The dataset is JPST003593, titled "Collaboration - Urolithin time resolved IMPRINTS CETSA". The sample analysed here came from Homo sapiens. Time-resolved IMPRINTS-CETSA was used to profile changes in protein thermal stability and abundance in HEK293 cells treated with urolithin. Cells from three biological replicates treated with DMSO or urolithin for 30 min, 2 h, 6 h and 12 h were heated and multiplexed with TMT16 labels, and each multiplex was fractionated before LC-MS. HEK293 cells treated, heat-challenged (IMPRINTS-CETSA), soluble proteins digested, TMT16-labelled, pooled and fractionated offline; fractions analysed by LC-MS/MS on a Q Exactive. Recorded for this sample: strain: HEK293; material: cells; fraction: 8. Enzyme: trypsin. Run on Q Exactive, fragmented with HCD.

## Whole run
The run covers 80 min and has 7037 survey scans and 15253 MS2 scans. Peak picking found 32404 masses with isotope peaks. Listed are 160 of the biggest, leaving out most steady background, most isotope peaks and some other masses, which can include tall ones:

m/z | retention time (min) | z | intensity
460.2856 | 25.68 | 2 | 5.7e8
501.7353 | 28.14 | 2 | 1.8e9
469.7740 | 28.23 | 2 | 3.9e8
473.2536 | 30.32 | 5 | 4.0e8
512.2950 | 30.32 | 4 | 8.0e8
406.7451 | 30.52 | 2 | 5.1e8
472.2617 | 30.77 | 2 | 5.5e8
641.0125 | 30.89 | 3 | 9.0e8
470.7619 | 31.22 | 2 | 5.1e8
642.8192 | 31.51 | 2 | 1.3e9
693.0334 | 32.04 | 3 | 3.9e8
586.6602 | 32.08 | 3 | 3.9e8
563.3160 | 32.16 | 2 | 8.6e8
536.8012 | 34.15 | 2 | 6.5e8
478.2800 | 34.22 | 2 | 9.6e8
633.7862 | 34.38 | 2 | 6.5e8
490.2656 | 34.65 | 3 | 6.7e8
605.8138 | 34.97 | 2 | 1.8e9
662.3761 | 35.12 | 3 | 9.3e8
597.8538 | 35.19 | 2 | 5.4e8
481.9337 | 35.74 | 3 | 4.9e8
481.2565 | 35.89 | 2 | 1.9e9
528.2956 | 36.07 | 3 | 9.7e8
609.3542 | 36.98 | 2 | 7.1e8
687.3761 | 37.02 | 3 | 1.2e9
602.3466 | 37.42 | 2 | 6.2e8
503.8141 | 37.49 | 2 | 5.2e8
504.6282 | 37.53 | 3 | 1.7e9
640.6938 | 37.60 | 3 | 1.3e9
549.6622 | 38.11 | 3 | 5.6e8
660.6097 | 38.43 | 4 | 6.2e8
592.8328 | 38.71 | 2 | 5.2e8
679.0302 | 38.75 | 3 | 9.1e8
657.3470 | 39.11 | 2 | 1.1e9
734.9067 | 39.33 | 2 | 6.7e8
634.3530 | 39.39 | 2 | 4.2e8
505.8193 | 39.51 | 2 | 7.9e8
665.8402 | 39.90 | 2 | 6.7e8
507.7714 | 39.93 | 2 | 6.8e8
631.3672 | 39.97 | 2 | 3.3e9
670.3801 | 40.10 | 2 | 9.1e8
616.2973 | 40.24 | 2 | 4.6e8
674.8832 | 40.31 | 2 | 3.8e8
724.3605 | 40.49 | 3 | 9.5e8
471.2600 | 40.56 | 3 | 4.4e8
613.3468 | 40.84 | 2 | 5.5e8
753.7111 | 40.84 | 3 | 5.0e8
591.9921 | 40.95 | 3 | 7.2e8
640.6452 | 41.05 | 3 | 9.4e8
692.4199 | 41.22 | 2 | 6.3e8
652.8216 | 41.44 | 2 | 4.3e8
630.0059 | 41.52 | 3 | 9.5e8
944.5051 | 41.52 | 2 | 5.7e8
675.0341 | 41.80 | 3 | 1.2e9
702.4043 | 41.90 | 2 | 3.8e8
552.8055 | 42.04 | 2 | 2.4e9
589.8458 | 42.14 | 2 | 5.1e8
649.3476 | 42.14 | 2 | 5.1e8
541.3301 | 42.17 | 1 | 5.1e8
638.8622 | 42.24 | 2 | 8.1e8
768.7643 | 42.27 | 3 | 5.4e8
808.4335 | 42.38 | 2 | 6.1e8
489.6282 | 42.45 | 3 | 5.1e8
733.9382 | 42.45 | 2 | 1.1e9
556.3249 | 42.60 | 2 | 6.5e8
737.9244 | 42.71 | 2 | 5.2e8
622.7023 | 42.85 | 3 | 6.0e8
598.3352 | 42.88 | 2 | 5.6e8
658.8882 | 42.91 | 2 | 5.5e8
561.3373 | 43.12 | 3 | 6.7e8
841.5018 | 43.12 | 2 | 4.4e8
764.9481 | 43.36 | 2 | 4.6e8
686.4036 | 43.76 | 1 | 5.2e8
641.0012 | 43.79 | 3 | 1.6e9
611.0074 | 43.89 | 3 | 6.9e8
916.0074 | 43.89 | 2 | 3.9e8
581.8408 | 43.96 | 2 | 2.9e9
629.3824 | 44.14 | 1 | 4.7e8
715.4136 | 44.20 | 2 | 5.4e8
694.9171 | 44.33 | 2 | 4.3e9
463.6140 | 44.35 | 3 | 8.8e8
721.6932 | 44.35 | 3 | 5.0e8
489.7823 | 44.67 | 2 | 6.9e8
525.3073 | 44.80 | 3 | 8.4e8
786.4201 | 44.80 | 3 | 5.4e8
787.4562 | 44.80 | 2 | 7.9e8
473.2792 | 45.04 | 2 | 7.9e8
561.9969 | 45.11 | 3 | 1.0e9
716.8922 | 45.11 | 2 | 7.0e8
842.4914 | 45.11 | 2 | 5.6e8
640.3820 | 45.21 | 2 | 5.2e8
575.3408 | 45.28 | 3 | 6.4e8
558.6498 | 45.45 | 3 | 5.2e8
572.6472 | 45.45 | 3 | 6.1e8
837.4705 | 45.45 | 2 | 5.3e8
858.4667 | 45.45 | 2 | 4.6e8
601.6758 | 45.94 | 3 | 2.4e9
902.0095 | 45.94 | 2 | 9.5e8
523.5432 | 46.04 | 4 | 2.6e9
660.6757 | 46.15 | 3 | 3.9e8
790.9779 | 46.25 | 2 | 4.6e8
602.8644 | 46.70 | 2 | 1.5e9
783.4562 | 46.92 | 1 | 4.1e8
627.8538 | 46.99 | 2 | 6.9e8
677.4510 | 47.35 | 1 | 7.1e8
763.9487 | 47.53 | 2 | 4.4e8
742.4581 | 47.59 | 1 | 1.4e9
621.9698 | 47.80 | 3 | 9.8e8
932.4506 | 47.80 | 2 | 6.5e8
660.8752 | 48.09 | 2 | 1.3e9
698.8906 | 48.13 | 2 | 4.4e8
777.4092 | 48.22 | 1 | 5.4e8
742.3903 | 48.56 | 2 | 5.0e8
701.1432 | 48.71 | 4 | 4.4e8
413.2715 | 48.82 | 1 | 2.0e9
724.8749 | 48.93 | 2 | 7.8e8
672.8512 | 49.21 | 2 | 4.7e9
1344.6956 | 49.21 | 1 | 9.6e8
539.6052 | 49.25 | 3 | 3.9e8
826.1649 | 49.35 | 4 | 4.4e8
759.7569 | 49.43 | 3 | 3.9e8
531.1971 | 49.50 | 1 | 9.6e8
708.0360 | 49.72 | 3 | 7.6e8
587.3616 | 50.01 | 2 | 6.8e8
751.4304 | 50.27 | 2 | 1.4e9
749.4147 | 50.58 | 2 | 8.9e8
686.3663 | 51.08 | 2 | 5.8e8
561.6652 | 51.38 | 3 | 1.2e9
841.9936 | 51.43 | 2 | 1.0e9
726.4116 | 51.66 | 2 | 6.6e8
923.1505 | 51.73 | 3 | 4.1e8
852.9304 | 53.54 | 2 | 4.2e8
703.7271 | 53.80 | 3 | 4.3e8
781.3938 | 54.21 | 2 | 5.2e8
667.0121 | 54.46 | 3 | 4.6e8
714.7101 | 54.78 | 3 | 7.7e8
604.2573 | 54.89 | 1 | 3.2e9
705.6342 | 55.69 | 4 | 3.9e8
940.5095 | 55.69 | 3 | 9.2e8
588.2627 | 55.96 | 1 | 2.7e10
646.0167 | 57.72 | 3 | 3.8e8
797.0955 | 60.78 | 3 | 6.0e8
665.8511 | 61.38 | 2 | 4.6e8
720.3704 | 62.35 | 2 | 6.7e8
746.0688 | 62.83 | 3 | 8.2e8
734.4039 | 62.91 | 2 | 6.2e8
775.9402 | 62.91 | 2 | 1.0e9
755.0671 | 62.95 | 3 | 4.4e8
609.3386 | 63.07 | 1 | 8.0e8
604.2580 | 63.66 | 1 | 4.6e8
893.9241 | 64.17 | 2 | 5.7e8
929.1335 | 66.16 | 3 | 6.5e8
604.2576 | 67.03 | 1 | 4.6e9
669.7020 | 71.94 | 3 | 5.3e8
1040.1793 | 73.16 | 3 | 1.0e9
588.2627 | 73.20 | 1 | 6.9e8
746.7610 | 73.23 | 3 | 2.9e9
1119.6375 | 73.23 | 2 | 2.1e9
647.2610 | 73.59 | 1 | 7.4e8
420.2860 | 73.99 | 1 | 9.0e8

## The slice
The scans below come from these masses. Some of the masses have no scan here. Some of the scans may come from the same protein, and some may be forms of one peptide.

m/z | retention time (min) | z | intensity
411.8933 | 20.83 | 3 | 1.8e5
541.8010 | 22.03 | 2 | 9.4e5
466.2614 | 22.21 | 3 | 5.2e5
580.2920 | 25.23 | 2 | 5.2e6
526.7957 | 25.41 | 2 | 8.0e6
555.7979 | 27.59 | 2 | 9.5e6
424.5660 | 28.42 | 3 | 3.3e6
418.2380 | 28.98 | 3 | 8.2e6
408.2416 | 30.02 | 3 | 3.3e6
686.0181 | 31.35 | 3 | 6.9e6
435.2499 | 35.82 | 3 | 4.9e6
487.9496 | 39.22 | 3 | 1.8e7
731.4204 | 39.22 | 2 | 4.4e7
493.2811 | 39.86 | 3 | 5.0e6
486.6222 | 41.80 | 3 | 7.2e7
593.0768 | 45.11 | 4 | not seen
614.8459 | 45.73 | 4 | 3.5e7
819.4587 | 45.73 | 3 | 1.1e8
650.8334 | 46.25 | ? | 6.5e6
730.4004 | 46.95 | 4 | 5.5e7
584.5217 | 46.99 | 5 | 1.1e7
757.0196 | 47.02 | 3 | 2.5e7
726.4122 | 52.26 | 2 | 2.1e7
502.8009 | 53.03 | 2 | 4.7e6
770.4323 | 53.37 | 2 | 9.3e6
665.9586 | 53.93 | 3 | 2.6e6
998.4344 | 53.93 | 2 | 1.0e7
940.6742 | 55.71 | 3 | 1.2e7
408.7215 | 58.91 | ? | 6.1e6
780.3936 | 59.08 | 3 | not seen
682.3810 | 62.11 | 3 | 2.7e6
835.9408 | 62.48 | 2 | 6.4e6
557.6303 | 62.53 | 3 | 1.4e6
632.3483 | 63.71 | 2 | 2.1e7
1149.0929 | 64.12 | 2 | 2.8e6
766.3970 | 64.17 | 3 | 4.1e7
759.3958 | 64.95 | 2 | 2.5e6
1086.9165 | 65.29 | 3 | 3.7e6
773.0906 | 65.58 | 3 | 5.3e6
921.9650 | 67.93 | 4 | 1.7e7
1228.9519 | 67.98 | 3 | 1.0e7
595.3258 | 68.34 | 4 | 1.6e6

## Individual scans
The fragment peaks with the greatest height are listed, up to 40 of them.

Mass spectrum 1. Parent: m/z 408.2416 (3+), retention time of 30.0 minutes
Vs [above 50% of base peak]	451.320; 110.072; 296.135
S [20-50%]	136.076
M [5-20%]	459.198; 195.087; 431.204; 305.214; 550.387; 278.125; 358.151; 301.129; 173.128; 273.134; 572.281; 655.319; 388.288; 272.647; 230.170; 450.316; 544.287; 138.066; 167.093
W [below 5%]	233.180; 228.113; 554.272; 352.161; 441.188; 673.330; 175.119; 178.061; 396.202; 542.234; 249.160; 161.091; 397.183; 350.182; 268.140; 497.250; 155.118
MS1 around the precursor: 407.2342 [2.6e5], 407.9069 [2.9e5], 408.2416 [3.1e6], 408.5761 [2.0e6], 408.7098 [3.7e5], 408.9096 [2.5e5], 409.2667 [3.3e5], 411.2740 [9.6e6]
Best hit: TGHYLTVK[TMTpro] (prob. 0.99)
Interpreted peaks: y1 451.320; imm(H) 110.072; b3 296.135; imm(Y) 136.076; b4 459.198; internal GH 195.087; a4 431.204; whole tag 305.214; y2 550.387; b3-H2O 278.125; internal GHY 358.151; internal HY 301.129; internal HY-CO 273.134; b5 572.281; b6-H2O 655.319; a5 544.287; internal GH-CO 167.093; b5-H2O 554.272; b4-H2O 441.188; b6 673.330; a3 268.140

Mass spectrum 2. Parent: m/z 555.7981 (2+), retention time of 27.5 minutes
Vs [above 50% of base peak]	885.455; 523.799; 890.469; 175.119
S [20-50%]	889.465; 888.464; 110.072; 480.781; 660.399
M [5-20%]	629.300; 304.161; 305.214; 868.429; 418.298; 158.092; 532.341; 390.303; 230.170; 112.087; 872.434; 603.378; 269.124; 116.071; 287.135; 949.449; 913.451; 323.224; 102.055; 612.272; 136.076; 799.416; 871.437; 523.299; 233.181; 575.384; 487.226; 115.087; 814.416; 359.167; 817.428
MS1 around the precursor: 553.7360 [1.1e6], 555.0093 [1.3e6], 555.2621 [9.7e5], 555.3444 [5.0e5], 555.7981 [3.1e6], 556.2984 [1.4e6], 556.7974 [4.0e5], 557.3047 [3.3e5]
Best hit: [TMTpro]-LGGAGM[Oxidation]ER (prob. 0.99)
Interpreted peaks: precursor-CH4SO^2 523.799; y1 175.119; b5 660.399; y7-CH4SO 629.300; y2 304.161; whole tag 305.214; b1 418.298; y1-NH3 158.092; b3 532.341; a1 390.303; imm(R-NH3) 112.087; b4 603.378; y2-NH3 287.135; imm(E) 102.055; a4 575.384

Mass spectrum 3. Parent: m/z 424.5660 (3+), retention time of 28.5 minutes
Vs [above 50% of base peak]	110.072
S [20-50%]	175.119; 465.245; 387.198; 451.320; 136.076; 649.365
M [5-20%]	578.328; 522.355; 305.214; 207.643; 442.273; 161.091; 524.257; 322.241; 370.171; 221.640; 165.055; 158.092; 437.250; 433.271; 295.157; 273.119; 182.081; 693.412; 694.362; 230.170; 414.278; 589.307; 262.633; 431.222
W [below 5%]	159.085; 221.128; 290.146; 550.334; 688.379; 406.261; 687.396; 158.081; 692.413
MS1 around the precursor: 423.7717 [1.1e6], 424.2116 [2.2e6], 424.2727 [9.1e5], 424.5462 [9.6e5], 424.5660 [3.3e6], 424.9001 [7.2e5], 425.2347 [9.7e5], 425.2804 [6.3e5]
Best hit: [TMTpro]-C[Carbamidomethyl]LAVHPDR (prob. 0.99)
Interpreted peaks: imm(H) 110.072; y1 175.119; b1 465.245; y3 387.198; b3 649.365; b2 578.328; whole tag 305.214; y4 524.257; y3-NH3 370.171; y1-NH3 158.092; a1 437.250; y2-NH3 273.119; y6 694.362; y4^2 262.633; y2 290.146; a2 550.334

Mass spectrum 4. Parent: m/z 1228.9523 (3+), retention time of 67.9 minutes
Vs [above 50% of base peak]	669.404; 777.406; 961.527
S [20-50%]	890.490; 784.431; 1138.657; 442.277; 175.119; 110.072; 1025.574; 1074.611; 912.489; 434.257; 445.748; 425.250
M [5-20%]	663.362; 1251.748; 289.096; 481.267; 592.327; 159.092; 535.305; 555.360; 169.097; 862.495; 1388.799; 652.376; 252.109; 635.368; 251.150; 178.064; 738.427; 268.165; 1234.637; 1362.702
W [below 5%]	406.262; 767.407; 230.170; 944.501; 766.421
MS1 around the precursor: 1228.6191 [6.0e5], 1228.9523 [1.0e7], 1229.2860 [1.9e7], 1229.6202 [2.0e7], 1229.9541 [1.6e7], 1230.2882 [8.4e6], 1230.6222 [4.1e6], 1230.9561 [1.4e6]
Best hit: [TMTpro]-ETGANLAIC[Carbamidomethyl]QWGFDDEANHLLLQN[Deamidated]NLPAVR (prob. 0.98)
Interpreted peaks: y6 669.404; b5 777.406; b7 961.527; b6 890.490; y7 784.431; y10 1138.657; y4 442.277; y1 175.119; imm(H) 110.072; y9 1025.574; b8 1074.611; y8 912.489; b1 434.257; y4-NH3 425.250; b4 663.362; y11 1251.748; internal C[Carbamidomethyl]Q 289.096; b3 592.327; imm(W) 159.092; b2 535.305; y5 555.360; internal PA 169.097; a6 862.495; y12 1388.799; y6-NH3 652.376; internal NH 252.109; a4 635.368; internal HL 251.150; internal PAV 268.165; b9 1234.637; b10 1362.702; a1 406.262; y7-NH3 767.407; b7-NH3 944.501

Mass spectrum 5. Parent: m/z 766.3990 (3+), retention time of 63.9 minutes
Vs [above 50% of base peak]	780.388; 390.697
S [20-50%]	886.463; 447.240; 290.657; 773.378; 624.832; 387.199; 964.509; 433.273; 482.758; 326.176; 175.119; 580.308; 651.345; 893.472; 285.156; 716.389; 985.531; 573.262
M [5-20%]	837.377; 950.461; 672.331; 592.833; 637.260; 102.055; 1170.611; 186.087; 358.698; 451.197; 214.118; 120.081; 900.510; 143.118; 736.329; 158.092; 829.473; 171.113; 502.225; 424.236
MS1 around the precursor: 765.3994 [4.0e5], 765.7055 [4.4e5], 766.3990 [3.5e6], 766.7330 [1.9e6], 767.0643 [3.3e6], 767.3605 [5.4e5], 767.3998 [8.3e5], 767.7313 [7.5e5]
Best hit: [TMTpro]-QM[Oxidation]AEIAVNAVLTVADM[Oxidation]ER (prob. 0.99)
Interpreted peaks: b4 780.388; y8-CH4SO 886.463; y7-CH4SO 773.378; y3-CH4SO 387.199; b6 964.509; b1 433.273; y1 175.119; b2 580.308; b3 651.345; b5 893.472; internal AVN 285.156; b4-CH4SO 716.389; y9-CH4SO 985.531; y5-CH4SO 573.262; y7 837.377; y8 950.461; y6-CH4SO 672.331; y5 637.260; imm(E) 102.055; y11-CH4SO 1170.611; y3 451.197; b6-CH4SO 900.510; y6 736.329; y1-NH3 158.092; b5-CH4SO 829.473; y4-CH4SO 502.225

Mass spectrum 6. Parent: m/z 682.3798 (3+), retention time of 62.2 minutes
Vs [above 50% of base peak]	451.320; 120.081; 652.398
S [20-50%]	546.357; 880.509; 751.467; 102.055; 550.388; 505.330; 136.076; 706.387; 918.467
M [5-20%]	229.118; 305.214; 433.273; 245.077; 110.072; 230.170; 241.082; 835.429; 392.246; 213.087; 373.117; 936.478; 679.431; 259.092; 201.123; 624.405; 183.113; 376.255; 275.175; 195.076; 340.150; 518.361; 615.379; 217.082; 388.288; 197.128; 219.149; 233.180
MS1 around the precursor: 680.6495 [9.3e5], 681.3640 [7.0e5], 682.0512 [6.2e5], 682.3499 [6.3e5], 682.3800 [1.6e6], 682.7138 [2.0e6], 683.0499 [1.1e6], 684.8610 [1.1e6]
Best hit: [TMTpro]-SLFVELDEEEVK[TMTpro] (prob. 0.99)
Interpreted peaks: y1 451.320; imm(F) 120.081; b3 652.398; b5 880.509; b4 751.467; imm(E) 102.055; y2 550.388; b2 505.330; internal VE 229.118; whole tag 305.214; internal DE 245.077; internal EE-H2O 241.082; b1 392.246; y3 679.431; internal EE 259.092; internal VE-CO 201.123; a3 624.405; internal DE-CO 217.082

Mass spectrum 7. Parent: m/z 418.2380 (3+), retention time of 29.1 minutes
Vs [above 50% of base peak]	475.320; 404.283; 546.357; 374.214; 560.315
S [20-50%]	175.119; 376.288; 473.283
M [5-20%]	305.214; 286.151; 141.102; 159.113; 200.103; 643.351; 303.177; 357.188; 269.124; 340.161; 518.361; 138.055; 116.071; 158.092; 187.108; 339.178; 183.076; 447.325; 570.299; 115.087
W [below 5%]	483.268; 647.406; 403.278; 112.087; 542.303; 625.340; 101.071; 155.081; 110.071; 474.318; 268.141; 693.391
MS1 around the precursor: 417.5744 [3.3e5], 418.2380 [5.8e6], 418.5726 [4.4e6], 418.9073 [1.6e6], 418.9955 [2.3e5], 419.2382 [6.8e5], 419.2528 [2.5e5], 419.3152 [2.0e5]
Best hit: [TMTpro]-VAAM[Oxidation]SVAQR (prob. 0.99)
Interpreted peaks: b2 475.320; b1 404.283; b3 546.357; y3 374.214; y5 560.315; y1 175.119; a1 376.288; y4 473.283; whole tag 305.214; y2-NH3 286.151; internal SV-CO 159.113; internal AQ 200.103; y6-CH4SO 643.351; y2 303.177; y3-NH3 357.188; a3 518.361; y1-NH3 158.092; internal SV 187.108; a2 447.325; imm(R-NH3) 112.087; y5-H2O 542.303; imm(Q) 101.071; b4 693.391

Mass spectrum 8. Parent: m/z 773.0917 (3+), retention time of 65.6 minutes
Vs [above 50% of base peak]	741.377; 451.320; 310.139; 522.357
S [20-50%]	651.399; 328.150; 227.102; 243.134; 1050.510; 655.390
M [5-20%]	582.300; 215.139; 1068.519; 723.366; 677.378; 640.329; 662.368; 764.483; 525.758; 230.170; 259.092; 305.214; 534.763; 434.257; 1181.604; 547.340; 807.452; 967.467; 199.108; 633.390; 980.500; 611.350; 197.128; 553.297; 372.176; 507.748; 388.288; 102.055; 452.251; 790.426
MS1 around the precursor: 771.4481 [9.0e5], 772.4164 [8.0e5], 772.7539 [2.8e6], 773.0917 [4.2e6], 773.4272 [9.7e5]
Best hit: [TMTpro]-M[Oxidation]TSTPETLLEEIEAK[TMTpro] with an M+1 precursor (prob. 0.99)
Interpreted peaks: b4 741.377; y1 451.320; internal TPE-H2O 310.139; y2 522.357; y3 651.399; internal TPE 328.150; internal PE 227.102; internal LE 243.134; b7-H2O 1050.510; internal TL 215.139; b7 1068.519; b4-H2O 723.366; b4-CH4SO 677.378; b3 640.329; y4 764.483; internal EE 259.092; whole tag 305.214; b8 1181.604; b6 967.467; internal TP 199.108; y3-H2O 633.390; internal TL-H2O 197.128; b2 553.297; internal LEE 372.176; imm(E) 102.055; b1 452.251

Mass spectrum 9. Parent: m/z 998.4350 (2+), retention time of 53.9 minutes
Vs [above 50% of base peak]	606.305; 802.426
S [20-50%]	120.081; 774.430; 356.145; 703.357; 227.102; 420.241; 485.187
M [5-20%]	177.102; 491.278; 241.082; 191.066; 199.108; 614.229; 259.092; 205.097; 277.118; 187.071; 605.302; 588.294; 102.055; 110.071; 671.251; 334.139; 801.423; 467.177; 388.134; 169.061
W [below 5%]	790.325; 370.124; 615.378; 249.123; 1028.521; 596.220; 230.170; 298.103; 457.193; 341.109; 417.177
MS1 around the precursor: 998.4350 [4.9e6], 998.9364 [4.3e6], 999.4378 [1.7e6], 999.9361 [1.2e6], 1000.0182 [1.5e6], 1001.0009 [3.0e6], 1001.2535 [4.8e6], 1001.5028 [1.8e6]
Best hit: [TMTpro]-DADPVPEEEEGFEGGD (prob. 0.85)
Interpreted peaks: b3 606.305; b5 802.426; imm(F) 120.081; a5 774.430; internal PEE 356.145; b4 703.357; internal PE 227.102; b1 420.241; internal PEEE 485.187; internal GF-CO 177.102; b2 491.278; internal EE-H2O 241.082; y2 191.066; internal PE-CO 199.108; internal PEEEE 614.229; internal EE 259.092; internal GF 205.097; internal FE 277.118; internal AD 187.071; b3-H2O 588.294; imm(E) 102.055; internal PEEEEG 671.251; internal EGF 334.139; internal EEE 388.134; internal EEE-H2O 370.124; internal FE-CO 249.123; b7 1028.521

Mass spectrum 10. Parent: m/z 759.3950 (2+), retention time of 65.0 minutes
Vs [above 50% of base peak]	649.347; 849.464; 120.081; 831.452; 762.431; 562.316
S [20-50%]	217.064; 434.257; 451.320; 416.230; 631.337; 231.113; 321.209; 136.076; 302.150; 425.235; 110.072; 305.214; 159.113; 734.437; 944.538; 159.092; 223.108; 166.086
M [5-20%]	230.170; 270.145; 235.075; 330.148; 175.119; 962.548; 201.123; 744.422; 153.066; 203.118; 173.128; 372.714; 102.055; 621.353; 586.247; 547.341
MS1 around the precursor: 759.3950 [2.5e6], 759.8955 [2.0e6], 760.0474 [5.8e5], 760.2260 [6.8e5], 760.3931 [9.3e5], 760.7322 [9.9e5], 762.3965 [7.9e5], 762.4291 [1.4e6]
Best hit: [TMTpro]-EQSISLM[Oxidation]SVGF (prob. 0.99)
Interpreted peaks: b3 649.347; b5 849.464; imm(F) 120.081; b5-H2O 831.452; b4 762.431; b2 562.316; internal M[Oxidation]S-H2O 217.064; b1 434.257; b3-H2O 631.337; whole tag 305.214; a4 734.437; b6-H2O 944.538; y2 223.108; y1 166.086; internal M[Oxidation]S 235.075; b6 962.548; internal SI 201.123; b4-H2O 744.422; internal SI-CO 173.128; imm(E) 102.055; a3 621.353

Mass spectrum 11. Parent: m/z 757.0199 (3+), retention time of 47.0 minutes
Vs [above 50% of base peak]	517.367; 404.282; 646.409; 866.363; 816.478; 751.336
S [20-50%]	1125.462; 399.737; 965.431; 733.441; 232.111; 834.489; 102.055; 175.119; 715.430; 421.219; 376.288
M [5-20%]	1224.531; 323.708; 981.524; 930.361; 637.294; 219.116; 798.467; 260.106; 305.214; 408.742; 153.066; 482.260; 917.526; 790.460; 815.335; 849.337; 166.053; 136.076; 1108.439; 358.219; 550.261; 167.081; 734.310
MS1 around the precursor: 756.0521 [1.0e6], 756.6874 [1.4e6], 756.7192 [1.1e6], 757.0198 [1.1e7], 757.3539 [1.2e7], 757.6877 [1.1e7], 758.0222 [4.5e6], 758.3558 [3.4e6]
Best hit: [TMTpro]-VLESTM[Oxidation]VC[Carbamidomethyl]VDNSEYM[Oxidation]R (prob. 0.99)
Interpreted peaks: b2 517.367; b1 404.282; b3 646.409; y7-CH4SO 866.363; b5-H2O 816.478; y6-CH4SO 751.336; y9-CH4SO 1125.462; y8-CH4SO 965.431; b4 733.441; internal VC[Carbamidomethyl]-CO 232.111; b5 834.489; imm(E) 102.055; y1 175.119; b4-H2O 715.430; y3-CH4SO 421.219; a1 376.288; y10-CH4SO 1224.531; b6 981.524; y7 930.361; y5-CH4SO 637.294; internal VC[Carbamidomethyl] 260.106; whole tag 305.214; y2-NH3^2 153.066; b6-CH4SO 917.526; y6 815.335; imm(Y) 136.076; y4-CH4SO 550.261

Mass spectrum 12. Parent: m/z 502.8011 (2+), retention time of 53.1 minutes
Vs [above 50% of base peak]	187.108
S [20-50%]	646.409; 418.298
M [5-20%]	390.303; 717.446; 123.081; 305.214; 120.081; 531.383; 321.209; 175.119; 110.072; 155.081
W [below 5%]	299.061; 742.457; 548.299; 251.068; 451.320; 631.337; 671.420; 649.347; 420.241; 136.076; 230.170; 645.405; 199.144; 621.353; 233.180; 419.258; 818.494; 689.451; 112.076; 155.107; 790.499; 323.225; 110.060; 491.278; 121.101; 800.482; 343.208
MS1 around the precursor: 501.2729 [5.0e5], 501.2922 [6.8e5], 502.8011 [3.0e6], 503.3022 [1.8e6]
Best hit: [TMTpro]-ILDATPA (prob. 0.95)
Interpreted peaks: y2 187.108; b3 646.409; b1 418.298; a1 390.303; b4 717.446; whole tag 305.214; b2 531.383; b5 818.494; a4 689.451; a5 790.499; b5-H2O 800.482

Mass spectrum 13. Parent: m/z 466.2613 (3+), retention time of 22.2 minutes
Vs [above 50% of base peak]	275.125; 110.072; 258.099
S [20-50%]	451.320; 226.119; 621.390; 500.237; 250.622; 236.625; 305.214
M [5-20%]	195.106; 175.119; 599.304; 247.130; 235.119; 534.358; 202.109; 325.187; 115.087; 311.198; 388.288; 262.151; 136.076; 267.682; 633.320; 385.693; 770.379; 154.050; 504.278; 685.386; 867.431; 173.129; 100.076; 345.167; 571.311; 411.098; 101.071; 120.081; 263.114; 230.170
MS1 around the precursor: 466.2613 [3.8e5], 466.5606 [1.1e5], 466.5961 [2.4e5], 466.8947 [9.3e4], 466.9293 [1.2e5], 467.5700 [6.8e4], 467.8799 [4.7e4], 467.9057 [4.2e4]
Best hit: HHPQVLSM[Oxidation]K[TMTpro] (prob. 0.99)
Interpreted peaks: b2 275.125; imm(H) 110.072; y1 451.320; internal PQ 226.119; y3-CH4SO 621.390; b4 500.237; b4^2 250.622; whole tag 305.214; b5 599.304; a2 247.130; internal HP 235.119; y2-CH4SO 534.358; internal PQV 325.187; y3 685.386; a5 571.311; imm(Q) 101.071

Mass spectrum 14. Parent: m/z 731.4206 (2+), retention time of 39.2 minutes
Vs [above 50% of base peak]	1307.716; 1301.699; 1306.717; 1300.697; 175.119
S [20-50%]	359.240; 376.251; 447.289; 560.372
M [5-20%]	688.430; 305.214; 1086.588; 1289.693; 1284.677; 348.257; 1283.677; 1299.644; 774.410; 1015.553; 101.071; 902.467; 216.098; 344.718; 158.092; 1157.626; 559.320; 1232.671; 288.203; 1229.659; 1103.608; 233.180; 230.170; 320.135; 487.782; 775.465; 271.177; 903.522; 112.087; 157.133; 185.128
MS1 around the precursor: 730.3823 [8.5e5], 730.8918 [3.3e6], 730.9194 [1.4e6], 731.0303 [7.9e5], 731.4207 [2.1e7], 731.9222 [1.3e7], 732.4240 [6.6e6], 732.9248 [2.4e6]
Best hit: [TMTpro]-AALQSQAEALR (prob. 0.99)
Interpreted peaks: y1 175.119; y3 359.240; b1 376.251; b2 447.289; b3 560.372; b4 688.430; whole tag 305.214; y10 1086.588; a1 348.257; y7 774.410; y9 1015.553; imm(Q) 101.071; y8 902.467; y1-NH3 158.092; y5 559.320; y2 288.203; b8 1103.608; b5 775.465; y2-NH3 271.177; b6 903.522; imm(R-NH3) 112.087

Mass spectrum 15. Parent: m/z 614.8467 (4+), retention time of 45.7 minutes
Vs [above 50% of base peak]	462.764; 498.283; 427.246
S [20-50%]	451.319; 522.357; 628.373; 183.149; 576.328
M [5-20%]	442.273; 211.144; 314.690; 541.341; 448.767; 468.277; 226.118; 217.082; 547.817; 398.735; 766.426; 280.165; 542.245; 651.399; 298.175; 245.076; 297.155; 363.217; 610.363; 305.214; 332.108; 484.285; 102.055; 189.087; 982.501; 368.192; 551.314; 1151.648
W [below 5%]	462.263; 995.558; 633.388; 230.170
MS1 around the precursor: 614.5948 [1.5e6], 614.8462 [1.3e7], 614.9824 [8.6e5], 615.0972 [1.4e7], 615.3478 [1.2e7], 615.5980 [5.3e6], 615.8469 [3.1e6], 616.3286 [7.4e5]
Best hit: [TMTpro]-HVSPAGAAVGIPLSEDEAK[TMTpro] (prob. 0.99)
Interpreted peaks: b7^2 462.764; b8^2 498.283; b6^2 427.246; y1 451.319; y2 522.357; b3 628.373; internal IP-CO 183.149; b10^2 576.328; b1 442.273; internal IP 211.144; b3^2 314.690; b2 541.341; internal PAG 226.118; internal SE 217.082; b9^2 547.817; b5^2 398.735; y4 766.426; internal PLS-H2O 280.165; internal PLSED 542.245; y3 651.399; internal PLS 298.175; internal ED 245.076; internal PAGA 297.155; b4^2 363.217; b3-H2O 610.363; whole tag 305.214; internal SED 332.108; imm(E) 102.055; internal SE-CO 189.087; y6 982.501; internal PAGAA 368.192; b10 1151.648; b8 995.558; y3-H2O 633.388

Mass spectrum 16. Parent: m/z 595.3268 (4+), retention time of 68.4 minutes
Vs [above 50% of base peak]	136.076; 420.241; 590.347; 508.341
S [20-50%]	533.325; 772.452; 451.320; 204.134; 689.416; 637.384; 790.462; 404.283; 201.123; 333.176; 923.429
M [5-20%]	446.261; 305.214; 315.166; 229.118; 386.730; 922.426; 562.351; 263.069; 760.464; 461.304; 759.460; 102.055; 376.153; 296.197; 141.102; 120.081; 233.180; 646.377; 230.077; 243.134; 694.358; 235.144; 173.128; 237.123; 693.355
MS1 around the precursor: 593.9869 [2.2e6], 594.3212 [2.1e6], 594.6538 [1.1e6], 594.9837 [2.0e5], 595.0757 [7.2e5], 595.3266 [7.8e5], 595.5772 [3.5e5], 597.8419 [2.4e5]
Best hit: [TMTpro]-VGEVTYVELLM[Oxidation]DAEGK[TMTpro] with an M+1 precursor (prob. 0.99)
Interpreted peaks: imm(Y) 136.076; b3 590.347; y2 508.341; b5-H2O 772.452; y1 451.320; b4 689.416; y3 637.384; b5 790.462; b1 404.283; internal VT 201.123; whole tag 305.214; internal EV 229.118; a3 562.351; internal M[Oxidation]D 263.069; b2 461.304; imm(E) 102.055; internal LM[Oxidation]D 376.153; internal EL 243.134; internal VT-CO 173.128

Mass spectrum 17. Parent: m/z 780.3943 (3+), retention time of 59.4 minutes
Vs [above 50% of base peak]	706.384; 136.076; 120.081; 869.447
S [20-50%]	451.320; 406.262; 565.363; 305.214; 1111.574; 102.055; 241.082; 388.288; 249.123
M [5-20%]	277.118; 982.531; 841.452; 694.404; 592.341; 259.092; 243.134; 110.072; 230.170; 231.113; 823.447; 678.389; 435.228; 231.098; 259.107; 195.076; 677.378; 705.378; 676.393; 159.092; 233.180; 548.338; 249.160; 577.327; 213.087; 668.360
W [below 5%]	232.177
Best hit: [TMTpro]-TWNYLEFEEEENK[TMTpro] (prob. 0.99)
Interpreted peaks: b3 706.384; imm(Y) 136.076; imm(F) 120.081; b4 869.447; y1 451.320; b1 406.262; y2 565.363; whole tag 305.214; b6 1111.574; imm(E) 102.055; internal EE-H2O 241.082; internal EF-CO 249.123; internal EF 277.118; b5 982.531; a4 841.452; y3 694.404; b2 592.341; internal EE 259.092; internal LE 243.134; y4 823.447; a3 678.389; internal EE-CO 231.098; internal EF-H2O 259.107; y3-NH3 677.378; y3-H2O 676.393; imm(W) 159.092; y2-NH3 548.338

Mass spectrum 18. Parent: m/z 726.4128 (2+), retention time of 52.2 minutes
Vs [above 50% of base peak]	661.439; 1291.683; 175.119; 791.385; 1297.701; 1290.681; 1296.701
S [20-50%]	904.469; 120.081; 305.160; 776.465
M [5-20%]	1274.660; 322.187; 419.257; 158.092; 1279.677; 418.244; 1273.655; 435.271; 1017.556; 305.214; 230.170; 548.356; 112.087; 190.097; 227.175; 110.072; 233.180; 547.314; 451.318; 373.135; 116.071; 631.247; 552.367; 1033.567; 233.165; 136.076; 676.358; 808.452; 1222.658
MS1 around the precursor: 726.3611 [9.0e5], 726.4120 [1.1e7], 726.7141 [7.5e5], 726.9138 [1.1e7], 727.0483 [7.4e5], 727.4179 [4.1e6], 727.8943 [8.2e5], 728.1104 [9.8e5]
Best hit: [TMTpro]-NQEDIILFR (prob. 0.99)
Interpreted peaks: y5 661.439; y1 175.119; b4 791.385; b5 904.469; imm(F) 120.081; y2-NH3 305.160; y6 776.465; y2 322.187; b1 419.257; y1-NH3 158.092; y3-NH3 418.244; y3 435.271; b6 1017.556; whole tag 305.214; y4 548.356; imm(R-NH3) 112.087; internal II 227.175; b2 547.314; internal QED 373.135; y8 1033.567; b3 676.358

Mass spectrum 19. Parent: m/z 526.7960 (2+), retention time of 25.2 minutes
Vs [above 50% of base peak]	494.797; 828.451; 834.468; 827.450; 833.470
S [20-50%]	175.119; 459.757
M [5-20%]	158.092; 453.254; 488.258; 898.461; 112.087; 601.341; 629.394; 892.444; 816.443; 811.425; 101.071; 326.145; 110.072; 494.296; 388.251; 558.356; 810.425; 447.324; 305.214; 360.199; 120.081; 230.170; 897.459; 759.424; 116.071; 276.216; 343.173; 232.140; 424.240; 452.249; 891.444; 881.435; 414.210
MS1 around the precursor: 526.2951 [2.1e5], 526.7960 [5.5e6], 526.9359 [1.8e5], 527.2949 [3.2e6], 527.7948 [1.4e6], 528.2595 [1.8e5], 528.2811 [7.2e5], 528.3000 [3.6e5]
Best hit: [TMTpro]-M[Oxidation]LGAQGR (prob. 0.90)
Interpreted peaks: precursor-CH4SO^2 494.797; y1 175.119; y1-NH3 158.092; y5 488.258; imm(R-NH3) 112.087; y6 601.341; b4-CH4SO 629.394; imm(Q) 101.071; b3-CH4SO 558.356; whole tag 305.214; y3 360.199; y3-NH3 343.173; y2 232.140; b1 452.249; y4-NH3 414.210

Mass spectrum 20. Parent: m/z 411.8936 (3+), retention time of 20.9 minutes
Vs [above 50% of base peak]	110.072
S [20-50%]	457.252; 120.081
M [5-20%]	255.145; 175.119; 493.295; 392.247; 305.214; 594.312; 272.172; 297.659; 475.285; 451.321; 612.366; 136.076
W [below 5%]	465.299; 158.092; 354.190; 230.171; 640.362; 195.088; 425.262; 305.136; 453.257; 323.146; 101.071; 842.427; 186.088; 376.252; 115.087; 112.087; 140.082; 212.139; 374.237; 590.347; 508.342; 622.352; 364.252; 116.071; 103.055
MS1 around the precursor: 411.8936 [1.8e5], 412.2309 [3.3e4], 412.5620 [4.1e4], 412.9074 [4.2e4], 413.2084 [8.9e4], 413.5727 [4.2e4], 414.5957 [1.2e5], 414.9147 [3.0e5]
Best hit: [TMTpro]-STFHGQPR (prob. 0.99)
Interpreted peaks: imm(H) 110.072; y4 457.252; imm(F) 120.081; y2-NH3 255.145; y1 175.119; b2 493.295; b1 392.247; whole tag 305.214; y5 594.312; y2 272.172; y5^2 297.659; b2-H2O 475.285; a3 612.366; a2 465.299; y1-NH3 158.092; b3 640.362; internal HG 195.088; internal HGQ 323.146; imm(Q) 101.071; y7 842.427; internal GQ 186.088; imm(R-NH3) 112.087; b3-H2O 622.352; a1 364.252

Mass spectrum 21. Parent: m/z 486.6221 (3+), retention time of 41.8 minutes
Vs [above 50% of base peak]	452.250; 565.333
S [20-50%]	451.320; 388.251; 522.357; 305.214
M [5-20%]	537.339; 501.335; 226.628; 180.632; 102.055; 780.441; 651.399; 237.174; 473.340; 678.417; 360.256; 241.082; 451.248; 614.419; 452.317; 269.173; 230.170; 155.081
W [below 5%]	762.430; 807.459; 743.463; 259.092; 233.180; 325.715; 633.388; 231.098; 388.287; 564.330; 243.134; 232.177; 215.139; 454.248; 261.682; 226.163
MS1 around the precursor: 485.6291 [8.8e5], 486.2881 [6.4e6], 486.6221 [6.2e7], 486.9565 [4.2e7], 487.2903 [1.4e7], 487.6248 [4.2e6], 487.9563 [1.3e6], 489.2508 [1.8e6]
Best hit: [TMTpro]-M[Oxidation]IIEEAK[TMTpro] (prob. 0.75); alternatively [TMTpro]-M[Oxidation]LLEEAK[TMTpro] (prob. 0.25)
I/L variants: identical fragment masses.
Interpreted peaks (top candidate): b1 452.250; b2 565.333; y1 451.320; y2 522.357; whole tag 305.214; a2 537.339; b2-CH4SO 501.335; imm(E) 102.055; y4 780.441; y3 651.399; b3 678.417; internal EE-H2O 241.082; b3-CH4SO 614.419; y4-H2O 762.430; b4 807.459; b4-CH4SO 743.463; internal EE 259.092; y3-H2O 633.388; internal EE-CO 231.098; internal IE 243.134; internal IE-CO 215.139; y2^2 261.682; y1^2 226.163

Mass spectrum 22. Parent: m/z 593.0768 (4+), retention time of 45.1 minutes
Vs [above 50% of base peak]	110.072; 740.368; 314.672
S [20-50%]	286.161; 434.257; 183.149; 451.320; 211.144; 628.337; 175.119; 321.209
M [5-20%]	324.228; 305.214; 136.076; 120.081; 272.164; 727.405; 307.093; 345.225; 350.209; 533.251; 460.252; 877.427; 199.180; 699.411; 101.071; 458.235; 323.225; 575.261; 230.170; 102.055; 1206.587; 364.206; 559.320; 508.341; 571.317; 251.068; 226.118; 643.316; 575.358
Best hit: [TMTpro]-EHGVPILISEIHPGQPADR (prob. 0.99)
Interpreted peaks: imm(H) 110.072; y7 740.368; b3^2 314.672; b2^2 286.161; b1 434.257; internal PI-CO 183.149; internal PI 211.144; b3 628.337; y1 175.119; internal PIL 324.228; whole tag 305.214; b4 727.405; y8 877.427; a4 699.411; imm(Q) 101.071; y4 458.235; imm(E) 102.055; y11 1206.587; b4^2 364.206; b2 571.317; internal QP 226.118; y6 643.316

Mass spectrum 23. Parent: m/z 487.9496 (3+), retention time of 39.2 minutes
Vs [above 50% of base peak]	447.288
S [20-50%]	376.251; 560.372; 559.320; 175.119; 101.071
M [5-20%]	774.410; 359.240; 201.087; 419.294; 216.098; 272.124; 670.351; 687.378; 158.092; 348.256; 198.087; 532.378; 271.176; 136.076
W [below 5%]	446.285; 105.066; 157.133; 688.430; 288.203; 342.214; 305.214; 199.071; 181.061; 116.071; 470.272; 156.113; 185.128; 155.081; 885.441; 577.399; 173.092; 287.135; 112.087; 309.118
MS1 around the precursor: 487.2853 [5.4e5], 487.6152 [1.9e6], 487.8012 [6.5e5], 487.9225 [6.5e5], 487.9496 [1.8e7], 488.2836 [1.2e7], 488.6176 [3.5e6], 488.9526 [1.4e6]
The same neutral mass as scan 14, at another charge and at about the same time. The peaks in common include that scan's b2, b3, b4, y1, y2, y3, y5 and y7.
Best hit: [TMTpro]-AALQSQAEALR (prob. 0.99)
Interpreted peaks: b2 447.288; b1 376.251; b3 560.372; y5 559.320; y1 175.119; imm(Q) 101.071; y7 774.410; y3 359.240; internal AE 201.087; a2 419.294; internal QS 216.098; internal AEA 272.124; y6-NH3 670.351; y6 687.378; y1-NH3 158.092; a1 348.256; internal QS-H2O 198.087; a3 532.378; y2-NH3 271.176; internal AL-CO 157.133; b4 688.430; y2 288.203; y3-NH3 342.214; whole tag 305.214; y4-H2O 470.272; internal AL 185.128; y8-NH3 885.441; internal AE-CO 173.092; internal SQA 287.135; imm(R-NH3) 112.087

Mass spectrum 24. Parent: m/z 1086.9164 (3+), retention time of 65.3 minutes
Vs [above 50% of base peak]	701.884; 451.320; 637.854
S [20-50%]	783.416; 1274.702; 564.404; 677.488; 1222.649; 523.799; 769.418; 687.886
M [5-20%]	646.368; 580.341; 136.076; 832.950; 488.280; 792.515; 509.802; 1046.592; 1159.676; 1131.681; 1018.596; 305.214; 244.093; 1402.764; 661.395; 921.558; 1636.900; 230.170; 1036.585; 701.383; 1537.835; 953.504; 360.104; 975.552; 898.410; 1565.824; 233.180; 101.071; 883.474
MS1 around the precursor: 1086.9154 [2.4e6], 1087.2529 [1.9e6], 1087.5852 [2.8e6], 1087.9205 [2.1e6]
Best hit: [TMTpro]-RAEISNAIDQYVTGTIGEDEDLIK[TMTpro] (prob. 0.99)
Interpreted peaks: b10^2 701.884; y1 451.320; b9^2 637.854; b11^2 783.416; b9 1274.702; y2 564.404; y3 677.488; y8 1222.649; b7^2 523.799; b8^2 580.341; imm(Y) 136.076; b12^2 832.950; b6^2 488.280; y4 792.515; b7 1046.592; b8 1159.676; a8 1131.681; a7 1018.596; whole tag 305.214; internal DQ 244.093; b10 1402.764; b3 661.395; y5 921.558; y6 1036.585; a11 1537.835; b15-H2O^2 953.504; internal DED 360.104; b6 975.552; b11 1565.824; imm(Q) 101.071; b13^2 883.474

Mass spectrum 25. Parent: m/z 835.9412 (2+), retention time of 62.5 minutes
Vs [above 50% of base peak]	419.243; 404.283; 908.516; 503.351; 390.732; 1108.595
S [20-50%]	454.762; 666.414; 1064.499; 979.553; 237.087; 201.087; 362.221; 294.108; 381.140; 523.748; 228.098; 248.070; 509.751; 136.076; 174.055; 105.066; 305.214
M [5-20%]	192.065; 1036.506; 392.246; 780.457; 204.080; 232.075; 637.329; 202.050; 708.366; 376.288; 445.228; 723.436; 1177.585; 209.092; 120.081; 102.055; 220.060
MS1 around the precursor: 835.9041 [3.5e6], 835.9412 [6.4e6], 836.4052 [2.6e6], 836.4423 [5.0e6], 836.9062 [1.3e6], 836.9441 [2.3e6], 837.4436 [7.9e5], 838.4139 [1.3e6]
Best hit: [TMTpro]-VVYGGGAAEISC[Carbamidomethyl]AL (prob. 0.99)
Interpreted peaks: b1 404.283; b7 908.516; b2 503.351; b9 1108.595; b3 666.414; b8 979.553; imm(Y) 136.076; whole tag 305.214; b5 780.457; a1 376.288; b4 723.436; imm(E) 102.055

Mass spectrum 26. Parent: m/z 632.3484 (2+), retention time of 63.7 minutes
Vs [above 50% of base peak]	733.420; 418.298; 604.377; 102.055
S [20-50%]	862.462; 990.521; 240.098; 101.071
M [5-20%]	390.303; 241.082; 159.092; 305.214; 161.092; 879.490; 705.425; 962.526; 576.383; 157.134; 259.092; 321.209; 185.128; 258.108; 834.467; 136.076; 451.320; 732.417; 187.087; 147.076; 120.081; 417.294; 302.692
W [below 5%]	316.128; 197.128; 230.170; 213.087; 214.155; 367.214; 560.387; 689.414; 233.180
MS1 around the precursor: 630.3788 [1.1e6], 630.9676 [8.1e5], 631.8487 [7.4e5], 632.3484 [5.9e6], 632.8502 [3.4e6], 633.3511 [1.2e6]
Best hit: [TMTpro]-LWEEQLAA (prob. 0.99)
Interpreted peaks: b3 733.420; b1 418.298; b2 604.377; imm(E) 102.055; b4 862.462; b5 990.521; internal EQ-H2O 240.098; imm(Q) 101.071; a1 390.303; internal EE-H2O 241.082; imm(W) 159.092; whole tag 305.214; y2 161.092; a3 705.425; a5 962.526; a2 576.383; internal LA-CO 157.134; internal EE 259.092; internal LA 185.128; internal EQ 258.108; a4 834.467; internal WE 316.128

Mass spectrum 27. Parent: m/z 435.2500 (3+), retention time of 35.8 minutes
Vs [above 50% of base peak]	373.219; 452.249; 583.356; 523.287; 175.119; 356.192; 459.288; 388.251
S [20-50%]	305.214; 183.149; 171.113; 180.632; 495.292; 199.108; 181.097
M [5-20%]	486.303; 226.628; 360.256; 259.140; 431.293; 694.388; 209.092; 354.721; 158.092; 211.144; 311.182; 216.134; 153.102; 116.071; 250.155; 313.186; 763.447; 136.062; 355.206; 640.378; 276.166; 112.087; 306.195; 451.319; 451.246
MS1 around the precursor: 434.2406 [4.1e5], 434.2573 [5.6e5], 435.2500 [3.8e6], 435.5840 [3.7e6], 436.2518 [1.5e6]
Best hit: [TMTpro]-M[Oxidation]APTPIPTR (prob. 0.99)
Interpreted peaks: y3 373.219; b1 452.249; y5 583.356; b2 523.287; y1 175.119; y3-NH3 356.192; b2-CH4SO 459.288; whole tag 305.214; internal PI-CO 183.149; internal PT-CO 171.113; a2 495.292; internal PT 199.108; internal PT-H2O 181.097; y4 486.303; y2-NH3 259.140; y1-NH3 158.092; internal PI 211.144; y7-H2O 763.447; y3-H2O 355.206; y2 276.166; imm(R-NH3) 112.087

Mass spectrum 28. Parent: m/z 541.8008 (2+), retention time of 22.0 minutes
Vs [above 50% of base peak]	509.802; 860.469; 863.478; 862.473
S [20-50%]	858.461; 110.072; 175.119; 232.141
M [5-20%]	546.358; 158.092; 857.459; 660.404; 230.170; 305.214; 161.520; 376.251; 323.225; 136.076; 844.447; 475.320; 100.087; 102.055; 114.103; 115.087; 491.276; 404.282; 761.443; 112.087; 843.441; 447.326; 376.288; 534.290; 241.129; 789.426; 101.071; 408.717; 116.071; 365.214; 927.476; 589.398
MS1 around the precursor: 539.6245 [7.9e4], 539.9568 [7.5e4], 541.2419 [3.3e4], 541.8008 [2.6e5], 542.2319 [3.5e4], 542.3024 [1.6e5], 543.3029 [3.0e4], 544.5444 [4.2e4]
Best hit: [TMTpro]-AVANTM[Oxidation]R (prob. 0.99)
Interpreted peaks: precursor-CH4SO^2 509.802; y1 175.119; b3 546.358; y1-NH3 158.092; b4 660.404; whole tag 305.214; b1 376.251; b2 475.320; b5 761.443; imm(R-NH3) 112.087; a2 447.326

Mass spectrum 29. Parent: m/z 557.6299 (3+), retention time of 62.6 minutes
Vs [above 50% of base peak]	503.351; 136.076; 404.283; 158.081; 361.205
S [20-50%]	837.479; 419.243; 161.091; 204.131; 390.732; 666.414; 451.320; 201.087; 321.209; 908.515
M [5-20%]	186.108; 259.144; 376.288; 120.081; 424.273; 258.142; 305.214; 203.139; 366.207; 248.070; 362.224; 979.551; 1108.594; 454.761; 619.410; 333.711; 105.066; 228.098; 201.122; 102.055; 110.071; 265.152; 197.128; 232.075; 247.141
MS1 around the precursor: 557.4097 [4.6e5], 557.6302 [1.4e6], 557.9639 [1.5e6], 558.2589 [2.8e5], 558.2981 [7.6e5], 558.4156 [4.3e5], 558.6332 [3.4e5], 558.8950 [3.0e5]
The same neutral mass as scan 25, in a different charge state and at about the same time. The peaks in common include scan 25's b1, b2, b3, b7, b8 and b9.
Best hit: [TMTpro]-VVYGGGAAEISC[Carbamidomethyl]AL (prob. 0.99)
Interpreted peaks: b2 503.351; imm(Y) 136.076; b1 404.283; b6 837.479; b3 666.414; internal AE 201.087; b7 908.515; a1 376.288; whole tag 305.214; y2 203.139; internal SC[Carbamidomethyl] 248.070; b8 979.551; b9 1108.594; internal IS 201.122; imm(E) 102.055; internal C[Carbamidomethyl]A 232.075

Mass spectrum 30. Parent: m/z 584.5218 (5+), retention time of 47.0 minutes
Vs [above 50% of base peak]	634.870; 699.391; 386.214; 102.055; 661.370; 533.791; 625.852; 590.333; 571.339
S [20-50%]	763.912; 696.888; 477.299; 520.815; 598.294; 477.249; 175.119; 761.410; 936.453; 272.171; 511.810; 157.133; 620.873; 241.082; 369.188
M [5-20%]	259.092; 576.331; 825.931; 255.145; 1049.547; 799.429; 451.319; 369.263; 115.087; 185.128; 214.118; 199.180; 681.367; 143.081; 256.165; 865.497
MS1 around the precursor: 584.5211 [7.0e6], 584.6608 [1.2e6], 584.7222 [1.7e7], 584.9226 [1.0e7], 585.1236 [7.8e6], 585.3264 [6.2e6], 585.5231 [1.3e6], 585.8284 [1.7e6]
Best hit: [TMTpro]-K[TMTpro]SESEVEEAAAIIAQRPDNPR (prob. 0.99)
Interpreted peaks: b6^2 634.870; b7^2 699.391; y3 386.214; imm(E) 102.055; y12^2 661.370; y9^2 533.791; y11^2 625.852; y10^2 590.333; b8^2 763.912; y13^2 696.888; b3^2 477.299; b4^2 520.815; y5 598.294; y8^2 477.249; y1 175.119; y14^2 761.410; y2 272.171; b4-H2O^2 511.810; internal AI-CO 157.133; internal EE-H2O 241.082; y3-NH3 369.188; internal EE 259.092; b5-H2O^2 576.331; y15^2 825.931; y2-NH3 255.145; y9-NH3 1049.547; b9^2 799.429; b1^2 369.263; internal AA-CO 115.087; internal AI 185.128; internal AAA 214.118; internal AA 143.081; internal AAI 256.165

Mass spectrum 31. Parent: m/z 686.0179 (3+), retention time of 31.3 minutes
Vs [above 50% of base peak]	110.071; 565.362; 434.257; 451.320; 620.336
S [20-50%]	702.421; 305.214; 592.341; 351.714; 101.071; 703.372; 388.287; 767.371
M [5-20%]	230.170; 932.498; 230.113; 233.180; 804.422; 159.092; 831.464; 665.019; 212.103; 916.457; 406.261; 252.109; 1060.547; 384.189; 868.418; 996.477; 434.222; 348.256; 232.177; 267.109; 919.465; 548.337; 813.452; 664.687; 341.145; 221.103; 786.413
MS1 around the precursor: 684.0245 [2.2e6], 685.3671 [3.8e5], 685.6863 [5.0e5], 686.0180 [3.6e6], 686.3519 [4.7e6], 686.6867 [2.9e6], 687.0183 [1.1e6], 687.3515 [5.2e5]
Best hit: [TMTpro]-EWM[Oxidation]TQQTEHNK[TMTpro] (prob. 0.99)
Interpreted peaks: imm(H) 110.071; y2 565.362; b1 434.257; y1 451.320; b2 620.336; y3 702.421; whole tag 305.214; a2 592.341; y3^2 351.714; imm(Q) 101.071; b3-CH4SO 703.372; b3 767.371; internal TQ 230.113; b4-CH4SO 804.422; imm(W) 159.092; y4 831.464; precursor-CH4SO^3 M+1 665.019; internal TQ-H2O 212.103; a1 406.261; internal HN 252.109; b4 868.418; b5 996.477; internal EH 267.109; y2-NH3 548.337; y4-H2O 813.452; precursor-CH4SO^3 664.687

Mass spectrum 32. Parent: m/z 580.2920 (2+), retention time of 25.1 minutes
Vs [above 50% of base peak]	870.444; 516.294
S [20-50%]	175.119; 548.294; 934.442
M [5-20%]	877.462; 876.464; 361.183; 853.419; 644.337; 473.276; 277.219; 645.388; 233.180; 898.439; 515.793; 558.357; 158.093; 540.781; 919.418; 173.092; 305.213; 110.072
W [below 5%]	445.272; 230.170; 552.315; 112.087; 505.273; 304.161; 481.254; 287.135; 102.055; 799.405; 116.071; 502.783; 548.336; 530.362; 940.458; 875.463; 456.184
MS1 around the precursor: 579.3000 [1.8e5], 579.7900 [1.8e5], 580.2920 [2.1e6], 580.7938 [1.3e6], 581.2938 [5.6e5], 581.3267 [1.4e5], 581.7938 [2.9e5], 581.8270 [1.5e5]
Best hit: [TMTpro]-M[Oxidation]GLSM[Oxidation]ER (prob. 0.90)
Interpreted peaks: y1 175.119; precursor-CH4SO^2 548.294; y6-CH4SO 644.337; b4-CH4SO 645.388; b3-CH4SO 558.357; y1-NH3 158.093; whole tag 305.213; b2-CH4SO 445.272; imm(R-NH3) 112.087; y2 304.161; y2-NH3 287.135; imm(E) 102.055

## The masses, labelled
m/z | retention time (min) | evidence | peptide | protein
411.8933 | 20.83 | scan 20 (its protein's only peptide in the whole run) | [TMTpro]-STFHGQPR | MARK3 (rests on one peptide)
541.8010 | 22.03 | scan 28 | [TMTpro]-AVANTM[Oxidation]R | CCT5
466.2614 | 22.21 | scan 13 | HHPQVLSM[Oxidation]K[TMTpro] | ATIC
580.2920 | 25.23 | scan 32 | [TMTpro]-M[Oxidation]GLSM[Oxidation]ER | HNRNPM
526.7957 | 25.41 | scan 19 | [TMTpro]-M[Oxidation]LGAQGR | NUBP2
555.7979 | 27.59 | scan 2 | [TMTpro]-LGGAGM[Oxidation]ER | HNRNPM
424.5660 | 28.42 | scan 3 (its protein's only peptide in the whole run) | [TMTpro]-C[Carbamidomethyl]LAVHPDR | EML1 (rests on one peptide)
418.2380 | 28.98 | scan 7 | [TMTpro]-VAAM[Oxidation]SVAQR | DHX15
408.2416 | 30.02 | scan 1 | TGHYLTVK[TMTpro] | DHX15
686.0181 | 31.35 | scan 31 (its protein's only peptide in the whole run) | [TMTpro]-EWM[Oxidation]TQQTEHNK[TMTpro] | SUPV3L1 (rests on one peptide)
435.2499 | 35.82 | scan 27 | [TMTpro]-M[Oxidation]APTPIPTR | DBN1
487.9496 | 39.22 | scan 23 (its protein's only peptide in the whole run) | [TMTpro]-AALQSQAEALR | IRGQ (rests on one peptide)
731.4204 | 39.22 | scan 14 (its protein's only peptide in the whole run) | [TMTpro]-AALQSQAEALR | IRGQ (rests on one peptide)
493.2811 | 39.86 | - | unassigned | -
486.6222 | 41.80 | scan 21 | [TMTpro]-M[Oxidation]IIEEAK[TMTpro] (I or L uncertain) | CCT5 (or a close relative)
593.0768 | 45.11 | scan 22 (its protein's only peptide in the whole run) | [TMTpro]-EHGVPILISEIHPGQPADR | GOPC (rests on one peptide)
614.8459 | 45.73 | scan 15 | [TMTpro]-HVSPAGAAVGIPLSEDEAK[TMTpro] | ATIC
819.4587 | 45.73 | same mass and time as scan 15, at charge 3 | [TMTpro]-HVSPAGAAVGIPLSEDEAK[TMTpro] | ATIC
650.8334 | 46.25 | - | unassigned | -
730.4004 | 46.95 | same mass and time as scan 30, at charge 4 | [TMTpro]-K[TMTpro]SESEVEEAAAIIAQRPDNPR | DBN1
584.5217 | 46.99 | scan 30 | [TMTpro]-K[TMTpro]SESEVEEAAAIIAQRPDNPR | DBN1
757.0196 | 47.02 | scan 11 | [TMTpro]-VLESTM[Oxidation]VC[Carbamidomethyl]VDNSEYM[Oxidation]R | PSMD4
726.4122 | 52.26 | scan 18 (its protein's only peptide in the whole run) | [TMTpro]-NQEDIILFR | UPF3B (rests on one peptide)
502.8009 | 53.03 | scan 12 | [TMTpro]-ILDATPA | NUBP2
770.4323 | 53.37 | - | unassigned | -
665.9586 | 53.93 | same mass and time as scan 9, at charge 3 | [TMTpro]-DADPVPEEEEGFEGGD | DBN1
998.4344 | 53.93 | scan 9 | [TMTpro]-DADPVPEEEEGFEGGD | DBN1
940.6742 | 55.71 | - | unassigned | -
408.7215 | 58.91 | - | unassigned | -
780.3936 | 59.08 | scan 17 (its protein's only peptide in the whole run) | [TMTpro]-TWNYLEFEEEENK[TMTpro] | GLMN (rests on one peptide)
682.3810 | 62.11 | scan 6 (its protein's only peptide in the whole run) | [TMTpro]-SLFVELDEEEVK[TMTpro] | BCL2L13 (rests on one peptide)
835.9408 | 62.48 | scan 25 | [TMTpro]-VVYGGGAAEISC[Carbamidomethyl]AL | CCT5
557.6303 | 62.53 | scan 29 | [TMTpro]-VVYGGGAAEISC[Carbamidomethyl]AL | CCT5
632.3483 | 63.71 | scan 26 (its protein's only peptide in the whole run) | [TMTpro]-LWEEQLAA | PRKCSH (rests on one peptide)
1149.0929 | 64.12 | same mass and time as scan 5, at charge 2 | [TMTpro]-QM[Oxidation]AEIAVNAVLTVADM[Oxidation]ER | CCT5
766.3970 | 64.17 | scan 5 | [TMTpro]-QM[Oxidation]AEIAVNAVLTVADM[Oxidation]ER | CCT5
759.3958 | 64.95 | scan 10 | [TMTpro]-EQSISLM[Oxidation]SVGF | NUBP2
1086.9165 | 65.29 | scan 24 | [TMTpro]-RAEISNAIDQYVTGTIGEDEDLIK[TMTpro] | ATIC
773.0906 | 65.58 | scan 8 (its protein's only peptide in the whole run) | [TMTpro]-M[Oxidation]TSTPETLLEEIEAK[TMTpro] with an M+1 precursor | UPF3B (rests on one peptide)
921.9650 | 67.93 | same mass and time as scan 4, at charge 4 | [TMTpro]-ETGANLAIC[Carbamidomethyl]QWGFDDEANHLLLQN[Deamidated]NLPAVR | CCT5
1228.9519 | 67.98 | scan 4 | [TMTpro]-ETGANLAIC[Carbamidomethyl]QWGFDDEANHLLLQN[Deamidated]NLPAVR | CCT5
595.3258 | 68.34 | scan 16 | [TMTpro]-VGEVTYVELLM[Oxidation]DAEGK[TMTpro] with an M+1 precursor | HNRNPM

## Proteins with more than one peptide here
- Scans 1 and 7: 2 peptides of ATP-dependent RNA helicase DHX15 (DHX15, O43143). These scans cover residues 196-204 and 707-714 of its 795 residues.
- Scans 2, 16 and 32: 3 peptides of Heterogeneous nuclear ribonucleoprotein M (HNRNPM, P52272). These scans cover residues 95-110, 411-418 and 525-531 of its 730 residues.
- Scans 4, 5, 21, 25, 28 and 29: 5 peptides of T-complex protein 1 subunit epsilon (CCT5, P48643). These scans cover residues 43-49, 184-201, 294-323, 393-399 and 418-431 of its 541 residues. 1 of the peptides could also come from a close relative.
- Scans 8 and 18: 2 peptides of Regulator of nonsense transcripts 3B (UPF3B, Q9BZI7). These scans cover residues 103-111 and 174-188 of its 483 residues.
- Scans 9, 27 and 30: 3 peptides of Drebrin (DBN1, Q16643). These scans cover residues 271-291, 328-336 and 634-649 of its 649 residues.
- Scans 10, 12 and 19: 3 peptides of Cytosolic Fe-S cluster assembly factor NUBP2 (NUBP2, Q9Y5Y2). These scans cover residues 61-67, 84-94 and 262-268 of its 271 residues.
- Scans 13, 15 and 24: 3 peptides of Bifunctional purine biosynthesis protein ATIC (ATIC, P31939). These scans cover residues 267-285, 469-477 and 484-507 of its 592 residues.